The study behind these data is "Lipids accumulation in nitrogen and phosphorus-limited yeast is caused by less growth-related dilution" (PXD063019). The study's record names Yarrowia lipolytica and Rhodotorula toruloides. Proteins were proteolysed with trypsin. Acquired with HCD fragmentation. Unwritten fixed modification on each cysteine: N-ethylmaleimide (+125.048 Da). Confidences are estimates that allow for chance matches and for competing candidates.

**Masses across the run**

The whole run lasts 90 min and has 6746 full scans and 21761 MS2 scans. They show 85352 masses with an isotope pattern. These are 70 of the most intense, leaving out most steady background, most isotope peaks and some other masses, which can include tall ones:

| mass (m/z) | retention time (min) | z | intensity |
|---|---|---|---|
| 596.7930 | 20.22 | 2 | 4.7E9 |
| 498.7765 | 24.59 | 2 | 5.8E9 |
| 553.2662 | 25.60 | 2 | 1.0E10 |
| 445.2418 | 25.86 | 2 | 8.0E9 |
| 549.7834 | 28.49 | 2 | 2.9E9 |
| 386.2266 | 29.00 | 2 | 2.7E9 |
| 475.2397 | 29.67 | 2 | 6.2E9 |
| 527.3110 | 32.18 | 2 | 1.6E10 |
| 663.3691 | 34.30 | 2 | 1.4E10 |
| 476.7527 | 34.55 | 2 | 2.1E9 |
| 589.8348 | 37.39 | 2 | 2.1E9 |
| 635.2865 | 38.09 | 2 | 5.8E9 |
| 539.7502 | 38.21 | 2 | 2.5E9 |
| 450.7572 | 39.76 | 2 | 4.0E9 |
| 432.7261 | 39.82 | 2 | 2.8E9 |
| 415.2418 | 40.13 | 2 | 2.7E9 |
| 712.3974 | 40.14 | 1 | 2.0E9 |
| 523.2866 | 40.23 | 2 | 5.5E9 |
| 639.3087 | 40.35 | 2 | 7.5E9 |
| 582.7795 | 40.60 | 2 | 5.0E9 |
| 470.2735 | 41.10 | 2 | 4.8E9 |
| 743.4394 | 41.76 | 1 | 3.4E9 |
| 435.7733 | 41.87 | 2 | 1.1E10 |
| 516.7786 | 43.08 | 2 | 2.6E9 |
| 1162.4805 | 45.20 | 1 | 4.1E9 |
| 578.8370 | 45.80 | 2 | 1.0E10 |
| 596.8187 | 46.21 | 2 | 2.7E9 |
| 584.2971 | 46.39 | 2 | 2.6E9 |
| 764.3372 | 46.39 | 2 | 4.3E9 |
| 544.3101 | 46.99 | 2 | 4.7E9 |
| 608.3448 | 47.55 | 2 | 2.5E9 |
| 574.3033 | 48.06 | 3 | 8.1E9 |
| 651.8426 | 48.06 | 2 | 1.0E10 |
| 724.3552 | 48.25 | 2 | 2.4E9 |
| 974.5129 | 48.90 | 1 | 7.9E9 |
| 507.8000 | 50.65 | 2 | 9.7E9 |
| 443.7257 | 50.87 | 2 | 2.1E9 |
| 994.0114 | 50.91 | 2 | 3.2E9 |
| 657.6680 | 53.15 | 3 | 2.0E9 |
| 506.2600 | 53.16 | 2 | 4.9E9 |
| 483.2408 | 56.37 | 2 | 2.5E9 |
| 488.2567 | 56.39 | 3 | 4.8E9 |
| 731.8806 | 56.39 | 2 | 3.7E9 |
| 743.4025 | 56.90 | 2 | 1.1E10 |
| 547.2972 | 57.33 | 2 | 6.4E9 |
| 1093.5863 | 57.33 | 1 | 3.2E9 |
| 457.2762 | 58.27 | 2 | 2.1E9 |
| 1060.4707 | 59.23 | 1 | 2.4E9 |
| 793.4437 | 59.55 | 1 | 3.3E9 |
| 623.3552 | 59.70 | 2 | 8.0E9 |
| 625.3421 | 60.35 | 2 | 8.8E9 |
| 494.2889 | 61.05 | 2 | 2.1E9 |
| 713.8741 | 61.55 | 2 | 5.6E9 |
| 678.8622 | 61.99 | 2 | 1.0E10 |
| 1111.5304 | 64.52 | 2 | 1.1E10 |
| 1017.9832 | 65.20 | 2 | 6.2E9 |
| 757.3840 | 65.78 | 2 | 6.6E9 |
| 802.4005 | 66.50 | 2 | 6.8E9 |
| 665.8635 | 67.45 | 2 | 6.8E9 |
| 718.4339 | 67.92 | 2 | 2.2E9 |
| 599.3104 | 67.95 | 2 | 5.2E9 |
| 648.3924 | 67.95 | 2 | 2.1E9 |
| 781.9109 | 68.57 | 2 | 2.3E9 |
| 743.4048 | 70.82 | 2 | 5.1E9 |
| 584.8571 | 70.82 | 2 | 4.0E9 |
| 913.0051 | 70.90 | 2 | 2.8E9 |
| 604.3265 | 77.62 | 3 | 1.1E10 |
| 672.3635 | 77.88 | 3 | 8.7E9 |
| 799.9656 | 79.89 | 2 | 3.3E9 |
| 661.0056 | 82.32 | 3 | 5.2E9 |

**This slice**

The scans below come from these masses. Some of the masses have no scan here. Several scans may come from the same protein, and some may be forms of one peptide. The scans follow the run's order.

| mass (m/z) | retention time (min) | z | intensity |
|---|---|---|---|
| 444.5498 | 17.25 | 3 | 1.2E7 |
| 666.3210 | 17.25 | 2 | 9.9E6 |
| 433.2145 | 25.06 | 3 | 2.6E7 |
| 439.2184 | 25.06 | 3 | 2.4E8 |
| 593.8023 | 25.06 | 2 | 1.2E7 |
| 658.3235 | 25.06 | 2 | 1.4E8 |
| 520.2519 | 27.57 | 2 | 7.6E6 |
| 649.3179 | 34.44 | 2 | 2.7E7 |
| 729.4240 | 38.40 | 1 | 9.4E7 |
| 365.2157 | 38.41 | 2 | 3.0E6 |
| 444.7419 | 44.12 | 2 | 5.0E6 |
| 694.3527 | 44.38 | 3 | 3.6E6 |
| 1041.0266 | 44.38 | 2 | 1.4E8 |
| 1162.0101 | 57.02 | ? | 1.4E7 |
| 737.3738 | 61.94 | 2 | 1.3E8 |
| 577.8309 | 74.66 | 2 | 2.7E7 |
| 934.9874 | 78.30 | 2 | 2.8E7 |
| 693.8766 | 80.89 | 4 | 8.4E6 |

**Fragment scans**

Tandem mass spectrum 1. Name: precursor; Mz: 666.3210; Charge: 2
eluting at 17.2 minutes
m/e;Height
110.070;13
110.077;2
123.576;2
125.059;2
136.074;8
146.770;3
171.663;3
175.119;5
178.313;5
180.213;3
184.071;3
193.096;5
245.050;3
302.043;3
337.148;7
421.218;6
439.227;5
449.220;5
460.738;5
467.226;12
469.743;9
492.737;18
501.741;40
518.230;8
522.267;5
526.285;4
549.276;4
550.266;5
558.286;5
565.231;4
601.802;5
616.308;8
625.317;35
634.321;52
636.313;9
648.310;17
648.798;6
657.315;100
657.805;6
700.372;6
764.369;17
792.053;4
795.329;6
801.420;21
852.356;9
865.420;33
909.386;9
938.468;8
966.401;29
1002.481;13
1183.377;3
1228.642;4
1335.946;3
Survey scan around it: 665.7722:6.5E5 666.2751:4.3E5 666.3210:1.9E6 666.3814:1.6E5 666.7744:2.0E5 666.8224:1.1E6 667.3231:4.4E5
Annotated peaks:
175.119	y1 +R
522.267	y4 +VM[Oxidation]T
636.313	y5 +N
764.369	y6 +Q
865.420	y7 +T
1002.481	y8 +H
501.741	y8^2
558.286	y9^2 +I
601.802	y10^2 +S
467.226	b4
700.372	y6-64
801.420	y7-64
469.743	y8-64^2
492.737	y8-18^2
526.285	y9-64^2
549.276	y9-18^2
449.220	b4-18
550.266	b5-18
439.227	a4
634.321	p-64^2
657.315	p-18^2
657.805	p-17^2
110.070	imm. H
Candidate: ESIHTQNVM[Oxidation]TR
ID confidence: almost certain
Source protein: glutamate-5-semialdehyde dehydrogenase (Rt10032_c06g3001, A0A511KHQ6)

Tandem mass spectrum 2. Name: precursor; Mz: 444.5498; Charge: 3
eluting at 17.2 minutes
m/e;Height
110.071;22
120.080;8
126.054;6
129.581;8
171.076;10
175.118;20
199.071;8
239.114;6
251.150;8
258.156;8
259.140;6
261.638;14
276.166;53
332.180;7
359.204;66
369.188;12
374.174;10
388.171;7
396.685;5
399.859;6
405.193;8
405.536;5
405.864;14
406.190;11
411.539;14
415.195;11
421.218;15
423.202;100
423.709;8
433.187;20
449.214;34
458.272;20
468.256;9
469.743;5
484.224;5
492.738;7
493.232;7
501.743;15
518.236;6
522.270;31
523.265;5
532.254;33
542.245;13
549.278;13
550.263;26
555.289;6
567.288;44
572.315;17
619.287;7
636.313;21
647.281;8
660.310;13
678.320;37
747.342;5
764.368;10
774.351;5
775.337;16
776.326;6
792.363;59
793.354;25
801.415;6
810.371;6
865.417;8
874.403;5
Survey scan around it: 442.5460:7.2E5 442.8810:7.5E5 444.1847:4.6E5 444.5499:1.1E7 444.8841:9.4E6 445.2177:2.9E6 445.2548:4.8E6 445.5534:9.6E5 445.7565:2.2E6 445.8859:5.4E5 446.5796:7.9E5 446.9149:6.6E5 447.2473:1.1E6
Same neutral mass as scan 1, in a different charge state and at about the same time. Shared peaks include that scan's y1, y4, y5, y6, y7 and y8^2.
Annotated peaks:
175.118	y1 +R
276.166	y2 +T
423.202	y3 +M[Oxidation]
522.270	y4 +V
261.638	y4^2
636.313	y5 +N
764.368	y6 +Q
865.417	y7 +T
501.743	y8^2 +H
810.371	b7
258.156	y2-18
259.140	y2-17
129.581	y2-18^2
359.204	y3-64
405.193	y3-18
458.272	y4-64
572.315	y5-64
619.287	y5-17
747.342	y6-17
374.174	y6-17^2
801.415	y7-64
469.743	y8-64^2
492.738	y8-18^2
493.232	y8-17^2
549.278	y9-18^2
199.071	b2-18
449.214	b4-18
550.263	b5-18
678.320	b6-18
792.363	b7-18
793.354	b7-17
396.685	b7-18^2
239.114	int. HT
251.150	int. IH
110.071	imm. H
Candidate: ESIHTQNVM[Oxidation]TR
ID confidence: almost certain
Source protein: glutamate-5-semialdehyde dehydrogenase (Rt10032_c06g3001, A0A511KHQ6)

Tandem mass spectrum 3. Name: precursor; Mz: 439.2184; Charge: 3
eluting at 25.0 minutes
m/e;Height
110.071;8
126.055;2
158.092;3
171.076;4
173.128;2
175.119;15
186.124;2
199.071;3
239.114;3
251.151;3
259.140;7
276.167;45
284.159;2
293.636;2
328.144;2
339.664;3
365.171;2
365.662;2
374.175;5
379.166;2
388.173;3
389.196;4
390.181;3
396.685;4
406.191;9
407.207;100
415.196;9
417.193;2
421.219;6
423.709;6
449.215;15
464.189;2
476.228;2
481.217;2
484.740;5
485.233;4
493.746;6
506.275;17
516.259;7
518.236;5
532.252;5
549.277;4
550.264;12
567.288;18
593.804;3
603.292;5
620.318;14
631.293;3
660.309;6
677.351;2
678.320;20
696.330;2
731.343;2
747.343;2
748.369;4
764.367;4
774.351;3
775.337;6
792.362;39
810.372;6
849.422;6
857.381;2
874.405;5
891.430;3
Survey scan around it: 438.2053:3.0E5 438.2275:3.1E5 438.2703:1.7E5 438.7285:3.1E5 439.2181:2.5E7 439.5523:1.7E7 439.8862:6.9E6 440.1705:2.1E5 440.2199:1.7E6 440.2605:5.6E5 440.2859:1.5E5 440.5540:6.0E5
Compared with scan 1, this peptide measures about 15.99 Da lighter. The peaks in common include scan 1's y1. Moved by the same mass, divided by the ion's charge: scan 1's y4 to 506.275, y5 to 620.318, y6 to 748.369, y7 to 849.422, y8^2 to 493.746.
Annotated peaks:
175.119	y1 +R
276.167	y2 +T
407.207	y3 +M
506.275	y4 +V
620.318	y5 +N
748.369	y6 +Q
849.422	y7 +T
493.746	y8^2 +H
593.804	y10^2 +SI
696.330	b6
810.372	b7 +N
158.092	y1-17
259.140	y2-17
389.196	y3-18
390.181	y3-17
603.292	y5-17
731.343	y6-17
484.740	y8-18^2
485.233	y8-17^2
199.071	b2-18
449.215	b4-18
550.264	b5-18
678.320	b6-18
339.664	b6-18^2
792.362	b7-18
396.685	b7-18^2
891.430	b8-18
239.114	int. HT
251.151	int. IH
481.217	int. HTQN
110.071	imm. H
Candidate: ESIHTQNVMTR
ID confidence: almost certain
Source protein: glutamate-5-semialdehyde dehydrogenase (Rt10032_c06g3001, A0A511KHQ6)

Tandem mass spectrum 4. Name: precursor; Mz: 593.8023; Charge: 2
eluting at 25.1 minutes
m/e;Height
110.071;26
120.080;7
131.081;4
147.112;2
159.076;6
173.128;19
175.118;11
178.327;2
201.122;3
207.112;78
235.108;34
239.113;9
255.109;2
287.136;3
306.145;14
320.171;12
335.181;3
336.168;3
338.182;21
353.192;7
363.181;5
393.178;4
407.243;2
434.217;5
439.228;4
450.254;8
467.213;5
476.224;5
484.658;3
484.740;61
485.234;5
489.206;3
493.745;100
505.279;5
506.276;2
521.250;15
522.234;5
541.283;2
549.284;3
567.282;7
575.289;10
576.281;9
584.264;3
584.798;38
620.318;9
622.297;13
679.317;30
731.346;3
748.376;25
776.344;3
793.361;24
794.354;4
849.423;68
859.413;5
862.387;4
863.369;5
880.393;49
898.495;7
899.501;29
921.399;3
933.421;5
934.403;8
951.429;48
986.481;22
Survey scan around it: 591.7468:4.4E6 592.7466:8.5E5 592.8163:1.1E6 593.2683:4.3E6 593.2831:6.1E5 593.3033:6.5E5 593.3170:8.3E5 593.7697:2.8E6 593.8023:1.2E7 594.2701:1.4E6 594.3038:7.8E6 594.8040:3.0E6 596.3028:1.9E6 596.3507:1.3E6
Against scan 3, this peptide measures about 129.04 Da lighter. The two peak together, so the shorter may have broken off the longer in the ion source. Recurring here: scan 3's y1, y4, y5, y6, y7 and y8^2. Shifted by that mass: scan 3's b6 to 567.282 (b5 here).
Annotated peaks:
175.118	y1 +R
506.276	y4 +VMT
620.318	y5 +N
748.376	y6 +Q
849.423	y7 +T
986.481	y8 +H
493.745	y8^2
201.122	b2 +SI
338.182	b3 +H
439.228	b4 +T
567.282	b5 +Q
731.346	y6-17
484.740	y8-18^2
485.234	y8-17^2
541.283	y9-18^2
320.171	b3-18
173.128	a2
584.798	p-18^2
239.113	int. HT
110.071	imm. H
Candidate: SIHTQNVMTR
ID confidence: almost certain
Source protein: glutamate-5-semialdehyde dehydrogenase (Rt10032_c06g3001, A0A511KHQ6)

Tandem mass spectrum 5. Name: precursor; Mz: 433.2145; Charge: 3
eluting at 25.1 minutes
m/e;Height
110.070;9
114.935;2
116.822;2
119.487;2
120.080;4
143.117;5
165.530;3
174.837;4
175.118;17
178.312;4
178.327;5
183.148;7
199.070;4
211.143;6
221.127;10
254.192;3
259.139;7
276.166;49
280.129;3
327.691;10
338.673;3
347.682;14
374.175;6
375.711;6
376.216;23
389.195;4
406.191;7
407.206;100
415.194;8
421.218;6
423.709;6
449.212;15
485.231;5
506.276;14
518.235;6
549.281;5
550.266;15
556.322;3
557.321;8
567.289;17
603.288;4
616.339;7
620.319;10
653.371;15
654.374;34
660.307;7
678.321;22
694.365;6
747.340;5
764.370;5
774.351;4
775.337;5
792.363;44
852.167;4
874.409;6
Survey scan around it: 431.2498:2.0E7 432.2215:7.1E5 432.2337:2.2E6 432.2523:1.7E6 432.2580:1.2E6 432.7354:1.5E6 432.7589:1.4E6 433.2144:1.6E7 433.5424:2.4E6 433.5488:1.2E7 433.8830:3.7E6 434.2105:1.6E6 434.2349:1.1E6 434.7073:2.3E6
Against scan 3, this peptide measures about 18.01 Da lighter. The peaks in common include that scan's y1, y2, y3, y4 and y5. Moved by the same mass: that scan's b6 to 678.321, b7 to 792.363.
Annotated peaks:
175.118	y1 +R
276.166	y2 +T
407.206	y3 +M
506.276	y4 +V
620.319	y5 +N
199.070	b2 +[Glu->pyro-Glu]-ES
449.212	b4 +IH
550.266	b5 +T
678.321	b6 +Q
792.363	b7 +N
259.139	y2-17
389.195	y3-18
603.288	y5-17
485.231	y8-17^2
660.307	b6-18
774.351	b7-18
775.337	b7-17
874.409	b8-17
421.218	a4
764.370	a7
110.070	imm. H
Candidate: [Glu->pyro-Glu]-ESIHTQNVMTR
ID confidence: more likely than not
Source protein: glutamate-5-semialdehyde dehydrogenase (Rt10032_c06g3001, A0A511KHQ6), if the peptide is right

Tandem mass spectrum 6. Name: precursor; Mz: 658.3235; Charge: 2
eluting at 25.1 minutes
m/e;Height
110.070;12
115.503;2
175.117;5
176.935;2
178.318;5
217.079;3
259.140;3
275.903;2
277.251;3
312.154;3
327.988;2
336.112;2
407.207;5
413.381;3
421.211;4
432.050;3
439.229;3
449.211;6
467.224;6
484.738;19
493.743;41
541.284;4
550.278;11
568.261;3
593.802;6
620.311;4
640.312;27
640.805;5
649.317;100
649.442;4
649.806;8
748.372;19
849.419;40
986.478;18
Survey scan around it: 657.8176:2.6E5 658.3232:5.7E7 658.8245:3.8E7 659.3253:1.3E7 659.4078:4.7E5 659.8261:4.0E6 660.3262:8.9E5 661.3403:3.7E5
Same neutral mass as scan 3, in a different charge state and at about the same time. Recurring here: scan 3's y1, y3, y5, y6, y7, y8^2 and y10^2.
Annotated peaks:
175.117	y1 +R
407.207	y3 +MT
620.311	y5 +NV
748.372	y6 +Q
849.419	y7 +T
986.478	y8 +H
493.743	y8^2
550.278	y9^2 +I
593.802	y10^2 +S
217.079	b2 +ES
467.224	b4 +IH
568.261	b5 +T
259.140	y2-17
484.738	y8-18^2
541.284	y9-18^2
312.154	b3-18
449.211	b4-18
439.229	a4
649.317	p-18^2
649.806	p-17^2
110.070	imm. H
Candidate: ESIHTQNVMTR
ID confidence: almost certain
Source protein: glutamate-5-semialdehyde dehydrogenase (Rt10032_c06g3001, A0A511KHQ6)

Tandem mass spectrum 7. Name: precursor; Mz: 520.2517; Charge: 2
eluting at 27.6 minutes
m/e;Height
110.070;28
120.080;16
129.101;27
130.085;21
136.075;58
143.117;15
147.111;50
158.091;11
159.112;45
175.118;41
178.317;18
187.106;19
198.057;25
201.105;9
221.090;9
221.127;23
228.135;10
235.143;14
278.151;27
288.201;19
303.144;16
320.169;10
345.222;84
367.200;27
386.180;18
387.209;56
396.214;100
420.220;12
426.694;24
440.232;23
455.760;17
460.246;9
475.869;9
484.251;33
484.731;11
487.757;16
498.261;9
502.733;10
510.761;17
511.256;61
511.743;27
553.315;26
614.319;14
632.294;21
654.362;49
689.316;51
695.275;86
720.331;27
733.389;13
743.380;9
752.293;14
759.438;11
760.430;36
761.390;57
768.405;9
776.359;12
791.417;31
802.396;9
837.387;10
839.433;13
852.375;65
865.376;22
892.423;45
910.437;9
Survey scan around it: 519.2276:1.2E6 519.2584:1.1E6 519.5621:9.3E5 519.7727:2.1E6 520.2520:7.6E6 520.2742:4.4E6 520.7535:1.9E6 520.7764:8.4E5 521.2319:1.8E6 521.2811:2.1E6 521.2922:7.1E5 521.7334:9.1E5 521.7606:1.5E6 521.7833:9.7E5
Annotated peaks:
175.118	y1 +R
288.201	y2 +L
345.222	y3 +G
460.246	y4 +D
720.331	y6 +ME
320.169	b2 +YR
695.275	b5 +MED
752.293	b6 +G
865.376	b7 +L
158.091	y1-17
303.144	b2-17
837.387	a7
511.743	p-17^2
136.075	imm. Y
Candidate: YRMEDGLR
ID confidence: more likely than not
Source protein: glutamate-5-semialdehyde dehydrogenase (Rt10032_c06g3001, A0A511KHQ6), if the peptide is right

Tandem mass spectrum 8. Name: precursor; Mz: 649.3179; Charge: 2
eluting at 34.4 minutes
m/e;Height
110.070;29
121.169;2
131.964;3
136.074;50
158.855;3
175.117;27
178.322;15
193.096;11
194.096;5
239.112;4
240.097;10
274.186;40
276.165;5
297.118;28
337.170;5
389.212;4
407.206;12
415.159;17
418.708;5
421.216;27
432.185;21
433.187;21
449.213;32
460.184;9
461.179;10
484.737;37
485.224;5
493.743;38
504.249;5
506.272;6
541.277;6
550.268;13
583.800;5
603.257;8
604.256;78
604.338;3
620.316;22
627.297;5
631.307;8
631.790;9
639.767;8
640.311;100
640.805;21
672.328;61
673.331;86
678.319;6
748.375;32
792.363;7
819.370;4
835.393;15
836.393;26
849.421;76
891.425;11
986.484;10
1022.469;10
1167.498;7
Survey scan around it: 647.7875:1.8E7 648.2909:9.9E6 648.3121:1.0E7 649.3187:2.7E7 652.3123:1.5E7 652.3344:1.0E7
Annotated peaks:
175.117	y1 +R
276.165	y2 +T
407.206	y3 +M
506.272	y4 +V
620.316	y5 +N
748.375	y6 +Q
849.421	y7 +T
986.484	y8 +H
493.743	y8^2
449.213	b4
678.319	b6 +TQ
792.363	b7 +N
891.425	b8 +V
1022.469	b9 +M
484.737	y8-18^2
541.277	y9-18^2
421.216	a4
640.311	p-18^2
640.805	p-17^2
239.112	int. HT
110.070	imm. H
Candidate: [Glu->pyro-Glu]-ESIHTQNVMTR
ID confidence: less likely
Source protein: glutamate-5-semialdehyde dehydrogenase (Rt10032_c06g3001, A0A511KHQ6), if the peptide is right

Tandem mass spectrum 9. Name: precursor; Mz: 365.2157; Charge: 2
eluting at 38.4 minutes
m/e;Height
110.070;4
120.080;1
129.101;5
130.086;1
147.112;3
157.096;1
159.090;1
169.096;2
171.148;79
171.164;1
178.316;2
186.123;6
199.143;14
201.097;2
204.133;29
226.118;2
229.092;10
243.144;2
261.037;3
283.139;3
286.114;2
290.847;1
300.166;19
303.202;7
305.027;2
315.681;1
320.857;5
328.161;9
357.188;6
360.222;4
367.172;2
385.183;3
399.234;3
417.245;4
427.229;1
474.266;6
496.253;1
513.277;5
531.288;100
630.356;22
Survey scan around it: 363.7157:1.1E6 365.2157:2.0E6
Annotated peaks:
147.112	y1 +K
204.133	y2 +G
303.202	y3 +V
360.222	y4 +G
417.245	y5 +G
474.266	y6 +G
531.288	y7 +G
630.356	y8 +V
315.681	y8^2
199.143	b2 +VV
427.229	b6
129.101	y1-18
130.086	y1-17
186.123	y2-18
171.148	a2
399.234	a6
157.096	int. VG
229.092	int. GGGG
Candidate: VVGGGGVGK
ID confidence: almost certain
Source protein: Ras family-domain containing protein (AAT19DRAFT_15883, A0A2T0A586)

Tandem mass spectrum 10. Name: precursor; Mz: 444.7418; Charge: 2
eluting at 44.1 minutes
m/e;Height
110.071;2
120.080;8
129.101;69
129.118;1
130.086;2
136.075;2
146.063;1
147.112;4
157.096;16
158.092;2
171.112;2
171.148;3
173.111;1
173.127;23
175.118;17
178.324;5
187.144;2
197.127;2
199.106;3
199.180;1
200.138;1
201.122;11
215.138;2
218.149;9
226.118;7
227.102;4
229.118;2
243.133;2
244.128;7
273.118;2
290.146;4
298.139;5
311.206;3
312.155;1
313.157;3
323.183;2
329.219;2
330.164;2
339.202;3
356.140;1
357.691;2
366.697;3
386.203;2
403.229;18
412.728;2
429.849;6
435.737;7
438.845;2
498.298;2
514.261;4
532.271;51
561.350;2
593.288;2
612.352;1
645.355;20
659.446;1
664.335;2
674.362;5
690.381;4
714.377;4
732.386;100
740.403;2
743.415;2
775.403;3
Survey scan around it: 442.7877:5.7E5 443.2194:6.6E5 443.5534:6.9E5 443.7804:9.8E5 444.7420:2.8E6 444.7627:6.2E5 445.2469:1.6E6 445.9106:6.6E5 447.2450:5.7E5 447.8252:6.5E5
Annotated peaks:
175.118	y1 +R
290.146	y2 +D
403.229	y3 +L
532.271	y4 +E
645.355	y5 +L
323.183	y5^2
732.386	y6 +S
366.697	y6^2
157.096	b2 +GV
244.128	b3 +S
158.092	y1-17
273.118	y2-17
386.203	y3-17
514.261	y4-18
357.691	y6-18^2
226.118	b3-18
339.202	b4-18
129.101	a2
435.737	p-18^2
173.127	int. SL-28
201.122	int. SL
215.138	int. LE-28
229.118	int. LD
243.133	int. LE
312.155	int. SLE-18
330.164	int. SLE
Candidate: GVSLELDR
ID confidence: highly likely
Source protein: BY PROTMAP: gi|472584037|gb|EMS21653.1| L-arabinokinase [Rhodosporidium toruloides NP11] gi|647400321|emb|CDR45695.1| RHTO0S11e03422g1_1 [Rhodosporidium toruloides] (FGENESH: predicted gene_3.128, A0A0K3CF54)

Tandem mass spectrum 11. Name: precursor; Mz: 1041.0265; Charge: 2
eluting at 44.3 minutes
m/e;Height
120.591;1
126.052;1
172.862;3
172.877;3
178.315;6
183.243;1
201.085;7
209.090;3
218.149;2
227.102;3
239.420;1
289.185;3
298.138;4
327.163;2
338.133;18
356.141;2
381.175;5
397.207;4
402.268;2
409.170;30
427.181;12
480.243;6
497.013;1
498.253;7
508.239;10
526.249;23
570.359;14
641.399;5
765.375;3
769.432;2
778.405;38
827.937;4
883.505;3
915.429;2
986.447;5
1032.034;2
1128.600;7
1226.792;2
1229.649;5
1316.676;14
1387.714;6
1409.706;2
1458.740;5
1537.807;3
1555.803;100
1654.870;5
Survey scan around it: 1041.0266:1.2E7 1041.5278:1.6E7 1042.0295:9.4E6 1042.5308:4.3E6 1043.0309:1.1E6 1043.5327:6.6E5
Annotated peaks:
218.149	y2 +AK
289.185	y3 +A
402.268	y4 +L
570.359	y6 +PA
641.399	y7 +A
883.505	y10 +NGA
1128.600	y13 +SGT
1229.649	y14 +T
1316.676	y15 +S
1387.714	y16 +A
1458.740	y17 +A
1555.803	y18 +P
778.405	y18^2
1654.870	y19 +V
827.937	y19^2
227.102	b2 +EP
356.141	b3 +E
427.181	b4 +A
526.249	b5 +V
765.375	b8 +PAA
209.090	b2-18
338.133	b3-18
409.170	b4-18
508.239	b5-18
498.253	a5
201.085	int. EA
298.138	int. PEA
327.163	int. PAAS
397.207	int. PEAV
Candidate: EPEAVPAASTSGTNGAAPALAAK
ID confidence: almost certain
Source protein: DNA polymerase epsilon subunit D (AAT19DRAFT_12067, A0A2T0AF65)

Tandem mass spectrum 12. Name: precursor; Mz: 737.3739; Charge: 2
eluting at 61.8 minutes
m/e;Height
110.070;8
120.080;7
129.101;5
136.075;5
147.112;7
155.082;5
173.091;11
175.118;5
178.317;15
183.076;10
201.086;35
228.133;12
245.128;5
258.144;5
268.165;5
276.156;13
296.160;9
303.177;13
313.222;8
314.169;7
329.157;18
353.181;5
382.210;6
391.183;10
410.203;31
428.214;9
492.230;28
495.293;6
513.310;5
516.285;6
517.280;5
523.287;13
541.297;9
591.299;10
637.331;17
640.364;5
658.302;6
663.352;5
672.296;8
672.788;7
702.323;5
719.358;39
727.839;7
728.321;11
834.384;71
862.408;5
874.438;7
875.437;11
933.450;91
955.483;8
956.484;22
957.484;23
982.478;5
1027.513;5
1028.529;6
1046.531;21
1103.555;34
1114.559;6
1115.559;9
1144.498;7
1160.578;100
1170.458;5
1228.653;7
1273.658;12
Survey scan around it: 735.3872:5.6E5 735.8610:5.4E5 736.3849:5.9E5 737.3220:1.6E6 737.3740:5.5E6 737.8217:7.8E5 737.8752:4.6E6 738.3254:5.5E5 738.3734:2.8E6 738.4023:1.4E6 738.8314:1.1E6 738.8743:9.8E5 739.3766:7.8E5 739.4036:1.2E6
Annotated peaks:
147.112	y1 +K
276.156	y2 +E
391.183	y3 +D
492.230	y4 +T
591.299	y5 +V
719.358	y6 +Q
834.384	y7 +D
933.450	y8 +V
1046.531	y9 +L
1103.555	y10 +G
1160.578	y11 +G
1273.658	y12 +L
637.331	y12^2
201.086	b2 +EA
314.169	b3 +L
428.214	b5 +GG
541.297	b6 +L
640.364	b7 +V
129.101	y1-18
258.144	y2-18
702.323	y6-17
1028.529	y9-18
183.076	b2-18
296.160	b3-18
353.181	b4-18
410.203	b5-18
523.287	b6-18
173.091	a2
228.133	int. QV
Candidate: EALGGLVDQVTDEK
ID confidence: almost certain
Source protein: RHTO0S01e18228g1_1 (RHTO0S_01e18228g, A0A061ALQ6)

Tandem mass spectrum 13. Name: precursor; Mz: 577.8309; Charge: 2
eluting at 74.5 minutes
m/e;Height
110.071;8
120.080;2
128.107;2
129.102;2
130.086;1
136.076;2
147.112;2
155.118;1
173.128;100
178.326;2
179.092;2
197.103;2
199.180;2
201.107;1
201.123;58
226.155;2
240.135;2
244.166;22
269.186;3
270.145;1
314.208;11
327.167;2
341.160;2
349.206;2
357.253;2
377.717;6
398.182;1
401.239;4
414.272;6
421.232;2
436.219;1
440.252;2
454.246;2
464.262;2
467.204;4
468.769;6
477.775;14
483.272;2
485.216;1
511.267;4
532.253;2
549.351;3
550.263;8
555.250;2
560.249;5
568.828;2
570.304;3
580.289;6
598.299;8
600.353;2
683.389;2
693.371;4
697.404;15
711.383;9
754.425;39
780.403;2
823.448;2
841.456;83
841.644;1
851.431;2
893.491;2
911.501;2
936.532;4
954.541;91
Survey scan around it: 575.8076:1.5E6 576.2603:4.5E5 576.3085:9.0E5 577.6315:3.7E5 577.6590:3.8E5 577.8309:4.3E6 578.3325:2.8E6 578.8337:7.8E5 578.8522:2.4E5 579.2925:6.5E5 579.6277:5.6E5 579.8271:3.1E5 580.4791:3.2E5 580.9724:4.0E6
Annotated peaks:
147.112	y1 +K
244.166	y2 +P
357.253	y3 +L
414.272	y4 +G
600.353	y5 +W
697.404	y6 +P
349.206	y6^2
754.425	y7 +G
377.717	y7^2
841.456	y8 +S
421.232	y8^2
954.541	y9 +L
477.775	y9^2
201.123	b2 +SI
314.208	b3 +L
401.239	b4 +S
911.501	b9
129.102	y1-18
130.086	y1-17
226.155	y2-18
823.448	y8-18
936.532	y9-18
468.769	y9-18^2
440.252	b5-18
780.403	b8-18
893.491	b9-18
173.128	a2
568.828	p-18^2
341.160	int. GPW
398.182	int. GPWG
454.246	int. PWGL
Candidate: SILSGPWGLPK
ID confidence: almost certain
Source protein: a variant or close relative of glutamate-5-semialdehyde dehydrogenase (Rt10032_c06g3001, A0A511KHQ6)

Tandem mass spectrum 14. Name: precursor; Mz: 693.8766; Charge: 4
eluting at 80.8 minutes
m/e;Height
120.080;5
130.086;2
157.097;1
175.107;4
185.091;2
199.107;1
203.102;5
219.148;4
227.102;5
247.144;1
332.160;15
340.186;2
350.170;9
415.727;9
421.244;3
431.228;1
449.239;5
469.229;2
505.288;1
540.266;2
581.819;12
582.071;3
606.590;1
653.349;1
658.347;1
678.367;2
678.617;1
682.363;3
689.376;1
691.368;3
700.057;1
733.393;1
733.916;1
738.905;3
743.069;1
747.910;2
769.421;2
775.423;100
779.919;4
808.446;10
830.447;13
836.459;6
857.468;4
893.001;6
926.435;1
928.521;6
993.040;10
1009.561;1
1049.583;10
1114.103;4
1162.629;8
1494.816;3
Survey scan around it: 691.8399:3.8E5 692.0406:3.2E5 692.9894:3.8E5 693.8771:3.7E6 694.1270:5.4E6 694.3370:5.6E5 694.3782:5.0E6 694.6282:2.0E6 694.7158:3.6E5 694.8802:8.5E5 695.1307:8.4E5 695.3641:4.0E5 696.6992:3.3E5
Annotated peaks:
733.393	y7
830.447	y8 +P
415.727	y8^2
658.347	y13^2
779.919	y15^2 +SR
836.459	y16^2 +L
893.001	y17^2 +I
928.521	y18^2 +A
993.040	y19^2 +E
1049.583	y20^2 +I
700.057	y20^3
1114.103	y21^2 +E
743.069	y21^3
1162.629	y22^2 +P
775.423	y22^3
808.446	y23^3 +V
606.590	y23^4
857.468	y24^3 +F
203.102	b2 +TT
350.170	b3 +F
449.239	b4 +V
130.086	y1-17
185.091	b2-18
332.160	b3-18
431.228	b4-18
769.421	b14-17^2
175.107	a2
421.244	a4
689.376	p-18^4
199.107	int. PE-28
219.148	int. FV-28
227.102	int. PE
247.144	int. FV
340.186	int. PEI
469.229	int. PEIE
540.266	int. PEIEA
653.349	int. PEIEAI
120.080	imm. F
Candidate: TTFVPEIEAILSRPSSTIPSASQGRK
ID confidence: almost certain
Source protein: BY PROTMAP: gi|472584037|gb|EMS21653.1| L-arabinokinase [Rhodosporidium toruloides NP11] gi|647400321|emb|CDR45695.1| RHTO0S11e03422g1_1 [Rhodosporidium toruloides] (FGENESH: predicted gene_3.128, A0A0K3CF54)

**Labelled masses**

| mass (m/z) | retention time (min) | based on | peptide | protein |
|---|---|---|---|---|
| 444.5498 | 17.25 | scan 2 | ESIHTQNVM[Oxidation]TR | glutamate-5-semialdehyde dehydrogenase (A0A511KHQ6) |
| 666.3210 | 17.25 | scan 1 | ESIHTQNVM[Oxidation]TR | glutamate-5-semialdehyde dehydrogenase (A0A511KHQ6) |
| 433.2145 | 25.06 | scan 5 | [Glu->pyro-Glu]-ESIHTQNVMTR (uncertain) | glutamate-5-semialdehyde dehydrogenase (A0A511KHQ6), if the peptide is right |
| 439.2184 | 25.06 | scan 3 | ESIHTQNVMTR | glutamate-5-semialdehyde dehydrogenase (A0A511KHQ6) |
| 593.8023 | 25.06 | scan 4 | SIHTQNVMTR | glutamate-5-semialdehyde dehydrogenase (A0A511KHQ6) |
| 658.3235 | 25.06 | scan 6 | ESIHTQNVMTR | glutamate-5-semialdehyde dehydrogenase (A0A511KHQ6) |
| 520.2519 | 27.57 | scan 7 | YRMEDGLR (uncertain) | glutamate-5-semialdehyde dehydrogenase (A0A511KHQ6), if the peptide is right |
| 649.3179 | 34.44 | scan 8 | [Glu->pyro-Glu]-ESIHTQNVMTR (only a guess) | glutamate-5-semialdehyde dehydrogenase (A0A511KHQ6), if the peptide is right |
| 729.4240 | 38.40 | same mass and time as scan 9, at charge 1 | VVGGGGVGK | Ras family-domain containing protein (A0A2T0A586) |
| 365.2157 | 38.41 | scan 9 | VVGGGGVGK | Ras family-domain containing protein (A0A2T0A586) |
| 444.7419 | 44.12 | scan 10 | GVSLELDR | BY PROTMAP: gi|472584037|gb|EMS21653.1| L-arabinokinase [Rhodosporidium toruloides NP11] gi|647400321|emb|CDR45695.1| RHTO0S11e03422g1_1 [Rhodosporidium toruloides] (A0A0K3CF54) |
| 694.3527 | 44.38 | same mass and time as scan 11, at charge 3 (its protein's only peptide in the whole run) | EPEAVPAASTSGTNGAAPALAAK | DNA polymerase epsilon subunit D (A0A2T0AF65) (rests on one peptide) |
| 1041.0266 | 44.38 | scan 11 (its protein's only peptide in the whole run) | EPEAVPAASTSGTNGAAPALAAK | DNA polymerase epsilon subunit D (A0A2T0AF65) (rests on one peptide) |
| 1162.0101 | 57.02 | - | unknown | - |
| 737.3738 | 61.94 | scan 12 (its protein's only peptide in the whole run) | EALGGLVDQVTDEK | RHTO0S01e18228g1_1 (A0A061ALQ6) (rests on one peptide) |
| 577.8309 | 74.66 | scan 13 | SILSGPWGLPK | a variant or close relative of glutamate-5-semialdehyde dehydrogenase (A0A511KHQ6) |
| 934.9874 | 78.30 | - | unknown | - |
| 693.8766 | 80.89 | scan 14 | TTFVPEIEAILSRPSSTIPSASQGRK | BY PROTMAP: gi|472584037|gb|EMS21653.1| L-arabinokinase [Rhodosporidium toruloides NP11] gi|647400321|emb|CDR45695.1| RHTO0S11e03422g1_1 [Rhodosporidium toruloides] (A0A0K3CF54) |

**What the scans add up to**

- Scans 1, 2, 3, 4, 6 and 13: 3 peptides of glutamate-5-semialdehyde dehydrogenase (Rt10032_c06g3001, A0A511KHQ6) or of its close relatives. Scans 5, 7 and 8 may belong here too.
- Scans 10 and 14: 2 peptides of BY PROTMAP: gi|472584037|gb|EMS21653.1| L-arabinokinase [Rhodosporidium toruloides NP11] gi|647400321|emb|CDR45695.1| RHTO0S11e03422g1_1 [Rhodosporidium toruloides] (FGENESH: predicted gene_3.128, A0A0K3CF54). These scans cover residues 230-255 and 430-437 of its 491 residues.